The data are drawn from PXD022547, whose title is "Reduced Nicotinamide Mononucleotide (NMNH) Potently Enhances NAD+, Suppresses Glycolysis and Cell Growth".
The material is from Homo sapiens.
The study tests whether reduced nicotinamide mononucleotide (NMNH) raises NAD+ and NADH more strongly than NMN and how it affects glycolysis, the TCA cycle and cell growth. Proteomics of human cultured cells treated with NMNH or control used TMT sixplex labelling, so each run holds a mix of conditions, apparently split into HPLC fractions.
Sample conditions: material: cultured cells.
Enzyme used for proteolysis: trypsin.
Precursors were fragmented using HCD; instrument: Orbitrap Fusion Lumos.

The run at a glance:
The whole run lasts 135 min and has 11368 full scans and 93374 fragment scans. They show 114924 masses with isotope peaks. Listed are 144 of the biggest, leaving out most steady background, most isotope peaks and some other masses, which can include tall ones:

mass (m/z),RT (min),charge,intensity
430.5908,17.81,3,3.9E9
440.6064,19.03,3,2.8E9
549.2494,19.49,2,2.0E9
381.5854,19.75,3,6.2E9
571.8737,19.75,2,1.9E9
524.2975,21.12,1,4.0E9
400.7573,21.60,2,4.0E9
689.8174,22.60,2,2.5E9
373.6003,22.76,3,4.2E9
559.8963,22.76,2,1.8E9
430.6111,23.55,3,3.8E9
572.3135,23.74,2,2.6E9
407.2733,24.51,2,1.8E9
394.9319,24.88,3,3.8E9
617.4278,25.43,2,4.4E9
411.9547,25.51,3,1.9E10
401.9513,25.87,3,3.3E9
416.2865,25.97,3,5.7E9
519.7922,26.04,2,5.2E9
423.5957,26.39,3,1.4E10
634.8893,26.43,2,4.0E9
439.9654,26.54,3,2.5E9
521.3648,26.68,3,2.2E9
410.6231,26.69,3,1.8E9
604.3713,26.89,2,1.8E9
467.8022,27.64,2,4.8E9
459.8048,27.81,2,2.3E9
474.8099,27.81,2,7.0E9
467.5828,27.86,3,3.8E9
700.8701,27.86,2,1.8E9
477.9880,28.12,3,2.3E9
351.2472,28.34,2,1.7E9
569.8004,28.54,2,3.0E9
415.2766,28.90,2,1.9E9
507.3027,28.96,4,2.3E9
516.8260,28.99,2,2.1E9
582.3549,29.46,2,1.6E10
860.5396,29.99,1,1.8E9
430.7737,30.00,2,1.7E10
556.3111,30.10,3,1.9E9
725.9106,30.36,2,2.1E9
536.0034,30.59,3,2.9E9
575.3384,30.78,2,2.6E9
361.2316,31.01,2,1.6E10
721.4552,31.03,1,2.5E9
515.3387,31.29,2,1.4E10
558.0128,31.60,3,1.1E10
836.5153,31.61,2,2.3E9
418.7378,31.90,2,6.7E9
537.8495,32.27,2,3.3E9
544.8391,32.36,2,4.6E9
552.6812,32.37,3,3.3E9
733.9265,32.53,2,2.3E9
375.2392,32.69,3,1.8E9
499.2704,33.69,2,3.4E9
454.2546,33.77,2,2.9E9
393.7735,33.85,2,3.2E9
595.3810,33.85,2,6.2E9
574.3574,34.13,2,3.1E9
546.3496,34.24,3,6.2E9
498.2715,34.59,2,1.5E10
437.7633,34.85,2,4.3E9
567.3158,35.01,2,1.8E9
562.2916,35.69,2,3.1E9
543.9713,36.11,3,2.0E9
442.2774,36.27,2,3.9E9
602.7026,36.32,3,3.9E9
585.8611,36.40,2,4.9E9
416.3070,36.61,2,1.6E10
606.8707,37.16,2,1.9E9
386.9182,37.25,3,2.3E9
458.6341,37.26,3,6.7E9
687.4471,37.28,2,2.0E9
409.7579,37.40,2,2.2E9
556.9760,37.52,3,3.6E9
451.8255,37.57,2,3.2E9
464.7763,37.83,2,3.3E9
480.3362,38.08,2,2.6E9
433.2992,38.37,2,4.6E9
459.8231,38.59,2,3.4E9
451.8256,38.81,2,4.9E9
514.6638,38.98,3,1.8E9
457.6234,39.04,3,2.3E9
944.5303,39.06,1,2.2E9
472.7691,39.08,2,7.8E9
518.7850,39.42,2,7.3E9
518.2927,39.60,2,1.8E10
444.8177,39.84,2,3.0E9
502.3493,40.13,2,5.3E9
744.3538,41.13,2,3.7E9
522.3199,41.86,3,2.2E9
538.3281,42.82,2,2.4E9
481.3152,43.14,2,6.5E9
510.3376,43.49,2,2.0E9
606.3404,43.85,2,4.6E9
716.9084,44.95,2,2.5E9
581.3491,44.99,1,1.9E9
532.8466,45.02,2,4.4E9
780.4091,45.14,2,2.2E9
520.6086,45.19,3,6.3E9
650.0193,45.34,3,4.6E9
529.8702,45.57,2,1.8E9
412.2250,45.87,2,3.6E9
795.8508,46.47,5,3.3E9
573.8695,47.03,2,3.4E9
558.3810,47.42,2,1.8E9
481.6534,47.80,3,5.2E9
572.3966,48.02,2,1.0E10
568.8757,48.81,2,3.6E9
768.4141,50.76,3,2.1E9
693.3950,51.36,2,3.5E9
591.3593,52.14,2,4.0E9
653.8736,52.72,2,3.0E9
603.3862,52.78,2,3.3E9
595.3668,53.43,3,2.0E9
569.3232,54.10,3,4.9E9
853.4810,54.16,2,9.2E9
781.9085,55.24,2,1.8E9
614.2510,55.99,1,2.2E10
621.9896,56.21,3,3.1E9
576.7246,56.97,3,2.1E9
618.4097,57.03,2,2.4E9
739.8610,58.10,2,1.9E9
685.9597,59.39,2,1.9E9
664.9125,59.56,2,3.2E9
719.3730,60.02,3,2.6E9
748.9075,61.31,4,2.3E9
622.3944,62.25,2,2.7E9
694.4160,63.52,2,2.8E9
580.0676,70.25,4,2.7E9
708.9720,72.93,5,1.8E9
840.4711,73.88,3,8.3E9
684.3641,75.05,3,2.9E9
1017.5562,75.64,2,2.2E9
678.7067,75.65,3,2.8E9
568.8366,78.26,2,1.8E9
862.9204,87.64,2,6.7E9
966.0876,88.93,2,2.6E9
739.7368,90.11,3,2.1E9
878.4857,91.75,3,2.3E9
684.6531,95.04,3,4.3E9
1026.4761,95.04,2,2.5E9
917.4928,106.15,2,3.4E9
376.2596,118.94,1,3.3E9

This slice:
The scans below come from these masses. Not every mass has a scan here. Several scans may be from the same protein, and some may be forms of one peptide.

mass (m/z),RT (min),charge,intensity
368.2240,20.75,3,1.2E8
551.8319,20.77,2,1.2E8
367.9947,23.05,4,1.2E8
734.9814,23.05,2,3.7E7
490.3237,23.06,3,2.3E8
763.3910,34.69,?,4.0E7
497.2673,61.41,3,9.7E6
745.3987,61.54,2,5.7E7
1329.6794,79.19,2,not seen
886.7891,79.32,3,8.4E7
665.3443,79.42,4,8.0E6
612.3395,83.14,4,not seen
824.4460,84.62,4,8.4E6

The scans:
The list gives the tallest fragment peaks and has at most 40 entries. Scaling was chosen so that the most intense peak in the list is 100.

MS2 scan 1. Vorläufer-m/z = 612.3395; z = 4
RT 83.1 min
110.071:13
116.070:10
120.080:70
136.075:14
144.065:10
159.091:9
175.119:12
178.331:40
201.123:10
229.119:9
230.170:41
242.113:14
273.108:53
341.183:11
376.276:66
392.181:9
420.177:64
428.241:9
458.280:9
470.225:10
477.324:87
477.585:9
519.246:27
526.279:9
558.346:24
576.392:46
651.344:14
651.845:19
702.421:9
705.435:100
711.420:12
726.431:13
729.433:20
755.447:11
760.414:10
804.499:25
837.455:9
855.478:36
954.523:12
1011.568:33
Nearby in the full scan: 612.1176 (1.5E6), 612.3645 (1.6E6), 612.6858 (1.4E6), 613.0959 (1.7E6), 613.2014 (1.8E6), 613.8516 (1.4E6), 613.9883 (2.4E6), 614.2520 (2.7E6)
Fragment annotation:
120.08  imm F
230.17  tag ion
729.43  b(5)
651.85  y(13)(2+) isotope
651.34  y(13)(2+)
110.07  imm H
711.42  b(5)-18
175.12  y(1)
526.28  y(21)(4+)
First choice: (+229.16)-LLN(+0.98)GTPLFGPPGPPAAASPFHR selected as M+2 30%; else something else 70%
Protein: Inter-alpha-trypsin inhibitor heavy chain H4 (ITIH4, Q3T052, Bos taurus), a common contaminant, if the peptide is right

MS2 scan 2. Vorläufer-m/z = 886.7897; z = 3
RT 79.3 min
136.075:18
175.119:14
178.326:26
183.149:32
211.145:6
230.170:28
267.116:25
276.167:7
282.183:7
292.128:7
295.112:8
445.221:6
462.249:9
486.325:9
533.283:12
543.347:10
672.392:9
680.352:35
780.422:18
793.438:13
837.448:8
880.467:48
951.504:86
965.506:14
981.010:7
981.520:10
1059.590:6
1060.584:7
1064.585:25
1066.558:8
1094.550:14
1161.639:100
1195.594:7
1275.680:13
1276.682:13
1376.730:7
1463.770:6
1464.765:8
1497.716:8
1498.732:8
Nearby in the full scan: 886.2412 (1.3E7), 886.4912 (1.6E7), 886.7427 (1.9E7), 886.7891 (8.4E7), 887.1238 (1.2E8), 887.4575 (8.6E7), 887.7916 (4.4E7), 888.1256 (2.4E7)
Fragment annotation:
1161.64  y(10)
951.50  y(8)
880.47  y(7)
680.35  y(5)
183.15  int(PI-28)
230.17  tag ion
1064.59  y(9)
267.12  a(2)
780.42  b(4)
136.08  imm Y
175.12  y(1)
965.51  b(6)
1094.55  b(7)
793.44  y(6)
1276.68  y(11) isotope
1275.68  y(11)
533.28  y(4)
981.52  b(16)-18(2+) isotope
543.35  int(QK(+229.16)G)
672.39  int(K(+229.16)GQE)
462.25  y(3)
486.33  int(QK(+229.16))
1066.56  a(7)
1498.73  b(11) isotope
1464.77  y(13) isotope
837.45  b(5)
1497.72  b(11)
295.11  b(2)
282.18  int(PIA)
1376.73  y(12)
1195.59  b(8)
981.01  b(16)-18(2+)
276.17  y(2)
292.13  int(YQ)
211.15  int(PI)
1463.77  y(13)
445.22  y(3)-17
First choice: MYQK(+229.16)GQETSTNPIASIFAWTR 99%
Protein: Isocitrate dehydrogenase [NADP] cytoplasmic (IDH1, O75874)

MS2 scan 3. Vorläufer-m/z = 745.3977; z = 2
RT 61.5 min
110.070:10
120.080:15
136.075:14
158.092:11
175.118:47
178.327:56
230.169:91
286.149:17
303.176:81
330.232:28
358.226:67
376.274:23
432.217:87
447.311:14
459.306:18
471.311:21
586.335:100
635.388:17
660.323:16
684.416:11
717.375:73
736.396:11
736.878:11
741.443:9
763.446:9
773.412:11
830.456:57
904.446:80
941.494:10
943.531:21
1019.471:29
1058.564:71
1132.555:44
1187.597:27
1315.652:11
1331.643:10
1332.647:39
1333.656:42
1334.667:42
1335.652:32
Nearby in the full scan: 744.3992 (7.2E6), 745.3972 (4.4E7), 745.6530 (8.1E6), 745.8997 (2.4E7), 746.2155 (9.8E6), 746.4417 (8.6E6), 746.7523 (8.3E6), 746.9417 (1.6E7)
Fragment annotation:
586.34  b(3)
230.17  tag ion
432.22  y(3)
303.18  y(2)
904.45  y(7)
717.38  b(4)
1058.56  b(7)
358.23  b(1)
830.46  b(5)
175.12  y(1)
1132.56  y(9)
1019.47  y(8)
330.23  a(1)
1187.60  b(8)
471.31  b(2)
943.53  b(6)
286.15  y(2)-17
660.32  y(5)
736.40  p-18(2+)
773.41  y(6)
158.09  y(1)-17
1315.65  b(9)
736.88  p-17(2+)
First choice: (+229.16)-QLDMILDEQR 99%
Protein: Protein ERGIC-53 (LMAN1, P49257)

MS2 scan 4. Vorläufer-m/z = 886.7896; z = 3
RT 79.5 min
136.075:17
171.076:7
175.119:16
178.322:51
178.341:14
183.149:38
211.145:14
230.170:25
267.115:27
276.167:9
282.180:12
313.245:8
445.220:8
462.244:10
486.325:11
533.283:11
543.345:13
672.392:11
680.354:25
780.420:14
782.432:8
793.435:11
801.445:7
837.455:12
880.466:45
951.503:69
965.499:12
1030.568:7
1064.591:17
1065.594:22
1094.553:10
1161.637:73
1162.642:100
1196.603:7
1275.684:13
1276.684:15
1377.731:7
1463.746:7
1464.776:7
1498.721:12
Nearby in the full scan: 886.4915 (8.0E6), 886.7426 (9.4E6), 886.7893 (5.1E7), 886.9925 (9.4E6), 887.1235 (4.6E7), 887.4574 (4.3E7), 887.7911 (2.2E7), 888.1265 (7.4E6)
Same precursor as scan 2 and at about the same time. Shared peaks include scan 2's y(5), y(6), y(7), y(8), y(9), y(10), y(11) and y(13).
Fragment annotation:
1162.64  y(10) isotope
1161.64  y(10)
951.50  y(8)
880.47  y(7)
183.15  int(PI-28)
267.12  a(2)
230.17  tag ion
680.35  y(5)
1065.59  y(9) isotope
136.08  imm Y
1064.59  y(9)
175.12  y(1)
1276.68  y(11) isotope
780.42  b(4)
211.15  int(PI)
1275.68  y(11)
543.35  int(QK(+229.16)G)
965.50  b(6)
837.46  b(5)
282.18  int(PIA)
533.28  y(4)
793.44  y(6)
486.33  int(QK(+229.16))
672.39  int(K(+229.16)GQE)
1094.55  b(7)
462.24  y(3)
276.17  y(2)
445.22  y(3)-17
1463.75  y(13)
First choice: MYQK(+229.16)GQETSTNPIASIFAWTR 99%
Protein: Isocitrate dehydrogenase [NADP] cytoplasmic (IDH1, O75874)

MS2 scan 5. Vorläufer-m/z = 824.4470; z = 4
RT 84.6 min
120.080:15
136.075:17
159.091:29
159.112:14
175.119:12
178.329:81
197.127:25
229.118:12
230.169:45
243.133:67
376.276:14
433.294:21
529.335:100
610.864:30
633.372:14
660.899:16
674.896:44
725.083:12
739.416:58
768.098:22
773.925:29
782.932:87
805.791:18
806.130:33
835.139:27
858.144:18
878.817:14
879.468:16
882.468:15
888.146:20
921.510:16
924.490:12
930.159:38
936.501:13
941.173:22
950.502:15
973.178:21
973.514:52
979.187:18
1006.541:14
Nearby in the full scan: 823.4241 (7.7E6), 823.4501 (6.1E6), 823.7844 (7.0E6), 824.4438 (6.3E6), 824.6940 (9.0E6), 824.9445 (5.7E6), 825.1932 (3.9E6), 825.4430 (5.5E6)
Fragment annotation:
529.34  b(5)(2+)
782.93  b(9)(2+)
243.13  y(2)-18
739.42  b(8)(2+)
230.17  tag ion
674.90  b(7)(2+)
806.13  b(15)(3+) isotope
610.86  b(6)(2+)
773.93  b(9)-18(2+)
159.09  imm W
768.10  b(14)(3+)
888.15  b(17)(3+)
805.79  b(15)(3+)
979.19  b(19)(3+)
136.08  imm Y
725.08  b(13)(3+)
229.12  int(LD)
First choice: (+229.16)-ELK(+229.16)LDYQESPPGK(+229.16)EISC(+57.02)WSVEL 70%; else something else 30%
Protein: Inter-alpha-trypsin inhibitor heavy chain H4 (ITIH4, Q3T052, Bos taurus), a common contaminant, if the peptide is right

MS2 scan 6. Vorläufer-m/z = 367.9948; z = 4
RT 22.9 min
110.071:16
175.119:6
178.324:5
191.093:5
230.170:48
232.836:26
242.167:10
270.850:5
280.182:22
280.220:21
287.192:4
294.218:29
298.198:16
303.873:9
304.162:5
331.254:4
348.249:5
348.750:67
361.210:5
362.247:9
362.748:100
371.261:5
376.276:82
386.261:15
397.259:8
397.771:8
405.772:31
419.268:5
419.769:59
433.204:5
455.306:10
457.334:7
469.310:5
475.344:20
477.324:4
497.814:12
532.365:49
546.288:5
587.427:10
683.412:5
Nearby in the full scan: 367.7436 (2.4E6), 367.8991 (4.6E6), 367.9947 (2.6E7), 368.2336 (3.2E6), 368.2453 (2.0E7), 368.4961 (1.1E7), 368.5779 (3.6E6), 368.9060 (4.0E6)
Fragment annotation:
362.75  b(2)(2+)
376.28  y(1)
419.77  b(3)(2+)
532.37  y(3)
230.17  tag ion
294.22  b(1)(2+)
280.18  b(3)(3+)
475.34  y(2)
110.07  imm H
497.81  b(5)(2+)
587.43  b(1)
242.17  b(2)(3+)
457.33  y(2)-18
First choice: (+229.16)-K(+229.16)HNVGVK(+229.16) 99%
Protein: Isocitrate dehydrogenase [NADP] cytoplasmic (IDH1, O75874)

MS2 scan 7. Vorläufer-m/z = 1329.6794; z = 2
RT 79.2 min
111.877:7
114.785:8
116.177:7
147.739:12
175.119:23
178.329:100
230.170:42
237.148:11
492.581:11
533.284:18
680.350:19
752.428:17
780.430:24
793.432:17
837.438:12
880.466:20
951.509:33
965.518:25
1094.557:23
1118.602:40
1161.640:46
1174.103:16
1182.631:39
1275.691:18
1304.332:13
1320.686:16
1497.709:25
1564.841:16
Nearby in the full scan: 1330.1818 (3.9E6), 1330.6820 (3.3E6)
The same neutral mass as scan 4, in a different charge state and at about the same time. Recurring here: scan 4's y(1), y(4), y(5), y(6), y(7), y(8), y(10) and y(11).
Fragment annotation:
1161.64  y(10)
230.17  tag ion
1118.60  y(18)(2+)
1182.63  y(19)(2+)
951.51  y(8)
1497.71  b(11)
965.52  b(6)
780.43  b(4)
1094.56  b(7)
175.12  y(1)
880.47  y(7)
680.35  y(5)
1275.69  y(11)
533.28  y(4)
793.43  y(6)
1174.10  y(19)-17(2+)
1320.69  p-18(2+)
1564.84  y(14)
837.44  b(5)
First choice: MYQK(+229.16)GQETSTNPIASIFAWTR 99%
Protein: Isocitrate dehydrogenase [NADP] cytoplasmic (IDH1, O75874)

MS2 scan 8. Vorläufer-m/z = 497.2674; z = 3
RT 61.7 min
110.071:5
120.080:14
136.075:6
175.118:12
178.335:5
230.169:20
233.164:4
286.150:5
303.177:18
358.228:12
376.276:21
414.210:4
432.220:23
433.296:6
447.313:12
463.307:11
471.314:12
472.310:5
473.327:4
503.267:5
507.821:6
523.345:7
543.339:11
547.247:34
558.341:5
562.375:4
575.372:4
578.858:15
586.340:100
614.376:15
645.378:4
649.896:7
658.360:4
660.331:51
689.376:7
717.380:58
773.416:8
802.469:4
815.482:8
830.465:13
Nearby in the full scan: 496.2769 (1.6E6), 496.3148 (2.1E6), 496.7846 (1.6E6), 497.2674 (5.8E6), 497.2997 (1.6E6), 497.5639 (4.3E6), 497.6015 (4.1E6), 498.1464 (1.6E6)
Same neutral mass as scan 3, in a different charge state and at about the same time. Shared peaks include scan 3's b(3), b(4), b(5), y(1), y(2), y(3), y(5) and y(6).
Fragment annotation:
586.34  b(3)
717.38  b(4)
660.33  y(5)
547.25  y(4)
432.22  y(3)
230.17  tag ion
303.18  y(2)
830.47  b(5)
471.31  b(2)
175.12  y(1)
358.23  b(1)
773.42  y(6)
558.34  a(3)
286.15  y(2)-17
414.21  y(3)-18
802.47  a(5)
First choice: (+229.16)-QLDMILDEQR 99%
Protein: Protein ERGIC-53 (LMAN1, P49257)

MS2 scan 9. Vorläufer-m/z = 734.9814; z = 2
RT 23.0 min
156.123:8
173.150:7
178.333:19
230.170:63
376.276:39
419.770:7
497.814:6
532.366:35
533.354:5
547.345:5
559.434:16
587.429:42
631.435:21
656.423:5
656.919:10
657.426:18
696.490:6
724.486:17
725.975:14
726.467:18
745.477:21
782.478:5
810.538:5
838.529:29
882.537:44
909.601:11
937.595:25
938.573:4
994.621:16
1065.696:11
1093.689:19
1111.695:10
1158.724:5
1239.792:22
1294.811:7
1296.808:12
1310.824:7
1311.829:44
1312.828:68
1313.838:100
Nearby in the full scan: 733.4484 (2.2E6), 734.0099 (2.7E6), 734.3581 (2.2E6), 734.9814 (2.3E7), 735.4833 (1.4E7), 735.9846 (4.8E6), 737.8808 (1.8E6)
Same neutral mass as scan 6, at another charge and at about the same time. Shared peaks include scan 6's b(1), b(5)(2+), y(1) and y(3).
Fragment annotation:
230.17  tag ion
882.54  y(6)
587.43  b(1)
376.28  y(1)
532.37  y(3)
838.53  b(3)
937.60  b(4)
631.44  y(4)
745.48  y(5)
1093.69  b(6)
726.47  p-17(2+)
724.49  b(2)
994.62  b(5)
559.43  a(1)
725.98  p-18(2+)
1065.70  a(6)
909.60  a(4)
696.49  a(2)
497.81  b(5)(2+)
810.54  a(3)
547.35  b(6)(2+)
First choice: (+229.16)-K(+229.16)HNVGVK(+229.16) 99%
Protein: Isocitrate dehydrogenase [NADP] cytoplasmic (IDH1, O75874)

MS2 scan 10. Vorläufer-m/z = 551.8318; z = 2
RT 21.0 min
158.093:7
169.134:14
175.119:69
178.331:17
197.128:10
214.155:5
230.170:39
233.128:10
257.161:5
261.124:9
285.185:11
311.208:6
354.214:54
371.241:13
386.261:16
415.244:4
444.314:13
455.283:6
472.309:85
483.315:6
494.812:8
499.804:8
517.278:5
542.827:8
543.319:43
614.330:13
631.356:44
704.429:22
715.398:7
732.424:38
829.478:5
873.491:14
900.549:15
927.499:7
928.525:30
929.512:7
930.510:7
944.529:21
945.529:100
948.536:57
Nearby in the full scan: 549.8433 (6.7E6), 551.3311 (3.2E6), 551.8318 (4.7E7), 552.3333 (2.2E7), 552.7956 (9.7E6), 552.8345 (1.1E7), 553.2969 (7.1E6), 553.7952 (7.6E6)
Fragment annotation:
472.31  b(2)
175.12  y(1)
354.21  y(3)-17
631.36  y(5)
543.32  p-17(2+)
230.17  tag ion
732.42  b(4)
704.43  a(4)
169.13  int(PV-28)
444.31  a(2)
371.24  y(3)
614.33  y(5)-17
233.13  int(PY-28)
197.13  int(PV)
261.12  int(PY)
494.81  y(6)(2+)
542.83  p-18(2+)
715.40  b(4)-17
158.09  y(1)-17
455.28  b(2)-17
829.48  b(5)
257.16  y(2)-17
517.28  y(4)-17
415.24  b(5)(2+)
First choice: NK(+229.16)PYPVR 98%
Protein: Protein ERGIC-53 (LMAN1, P49257)

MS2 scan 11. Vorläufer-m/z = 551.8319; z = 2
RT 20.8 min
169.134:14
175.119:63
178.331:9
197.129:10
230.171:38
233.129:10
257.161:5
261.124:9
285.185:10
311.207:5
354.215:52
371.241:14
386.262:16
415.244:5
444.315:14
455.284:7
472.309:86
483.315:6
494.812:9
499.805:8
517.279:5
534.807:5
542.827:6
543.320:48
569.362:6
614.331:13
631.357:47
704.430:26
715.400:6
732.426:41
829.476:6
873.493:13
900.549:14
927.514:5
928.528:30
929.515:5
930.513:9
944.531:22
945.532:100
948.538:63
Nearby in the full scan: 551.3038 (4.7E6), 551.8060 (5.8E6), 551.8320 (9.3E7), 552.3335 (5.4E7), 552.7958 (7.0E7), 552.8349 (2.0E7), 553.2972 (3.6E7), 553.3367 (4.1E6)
Same precursor as scan 10 and at about the same time. Recurring here: scan 10's b(2), b(4), b(5), b(5)(2+), y(1), y(3), y(5) and y(6)(2+).
Fragment annotation:
472.31  b(2)
175.12  y(1)
354.22  y(3)-17
543.32  p-17(2+)
631.36  y(5)
732.43  b(4)
230.17  tag ion
704.43  a(4)
169.13  int(PV-28)
371.24  y(3)
444.32  a(2)
614.33  y(5)-17
197.13  int(PV)
233.13  int(PY-28)
494.81  y(6)(2+)
261.12  int(PY)
455.28  b(2)-17
829.48  b(5)
569.36  b(3)
542.83  p-18(2+)
715.40  b(4)-17
415.24  b(5)(2+)
257.16  y(2)-17
517.28  y(4)-17
First choice: NK(+229.16)PYPVR 99%
Protein: Protein ERGIC-53 (LMAN1, P49257)

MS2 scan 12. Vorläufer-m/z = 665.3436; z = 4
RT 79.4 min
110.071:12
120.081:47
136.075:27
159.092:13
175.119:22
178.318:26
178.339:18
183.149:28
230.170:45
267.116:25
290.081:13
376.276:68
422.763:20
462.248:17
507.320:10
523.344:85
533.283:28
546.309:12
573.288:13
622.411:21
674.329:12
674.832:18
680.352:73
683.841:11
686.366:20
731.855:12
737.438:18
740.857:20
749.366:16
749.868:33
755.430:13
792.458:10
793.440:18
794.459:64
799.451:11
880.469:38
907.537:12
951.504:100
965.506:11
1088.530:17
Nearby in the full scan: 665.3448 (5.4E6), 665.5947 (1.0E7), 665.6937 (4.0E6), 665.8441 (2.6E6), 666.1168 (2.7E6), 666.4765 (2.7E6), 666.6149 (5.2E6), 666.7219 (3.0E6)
Same neutral mass as scan 7, in a different charge state and at about the same time. The peaks in common include scan 7's b(6), y(1), y(4), y(5), y(6), y(7) and y(8).
Fragment annotation:
951.50  y(8)
680.35  y(5)
120.08  imm F
230.17  tag ion
880.47  y(7)
533.28  y(4)
136.08  imm Y
267.12  a(2)
175.12  y(1)
740.86  b(11)-17(2+)
793.44  y(6)
462.25  y(3)
749.37  b(11)(2+)
159.09  imm W
965.51  b(6)
First choice: MYQK(+229.16)GQETSTNPIASIFAWTR 90%
Protein: Isocitrate dehydrogenase [NADP] cytoplasmic (IDH1, O75874)

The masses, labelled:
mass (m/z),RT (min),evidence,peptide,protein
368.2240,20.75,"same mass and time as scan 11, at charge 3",NK(+229.16)PYPVR,LMAN1
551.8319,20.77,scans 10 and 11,NK(+229.16)PYPVR,LMAN1
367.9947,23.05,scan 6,(+229.16)-K(+229.16)HNVGVK(+229.16),IDH1
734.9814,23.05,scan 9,(+229.16)-K(+229.16)HNVGVK(+229.16),IDH1
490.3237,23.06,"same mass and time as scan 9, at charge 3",(+229.16)-K(+229.16)HNVGVK(+229.16),IDH1
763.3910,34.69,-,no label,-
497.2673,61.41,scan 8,(+229.16)-QLDMILDEQR,LMAN1
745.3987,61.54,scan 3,(+229.16)-QLDMILDEQR,LMAN1
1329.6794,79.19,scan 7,MYQK(+229.16)GQETSTNPIASIFAWTR,IDH1
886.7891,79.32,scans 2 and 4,MYQK(+229.16)GQETSTNPIASIFAWTR,IDH1
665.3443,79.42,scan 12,MYQK(+229.16)GQETSTNPIASIFAWTR,IDH1
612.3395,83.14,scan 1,(+229.16)-LLN(+0.98)GTPLFGPPGPPAAASPFHR selected as M+2 (only a guess),"ITIH4 of Bos taurus, a contaminant, if the peptide is right"
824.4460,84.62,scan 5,(+229.16)-ELK(+229.16)LDYQESPPGK(+229.16)EISC(+57.02)WSVEL (uncertain),"ITIH4 of Bos taurus, a contaminant, if the peptide is right"

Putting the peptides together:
- Scans 2, 4, 6, 7, 9 and 12: 2 peptides of Isocitrate dehydrogenase [NADP] cytoplasmic (IDH1, O75874). These scans cover residues 66-72 and 318-338 of its 414 residues.
- Scans 3, 8, 10 and 11: 2 peptides of Protein ERGIC-53 (LMAN1, P49257). These scans cover residues 196-202 and 351-360 of its 510 residues.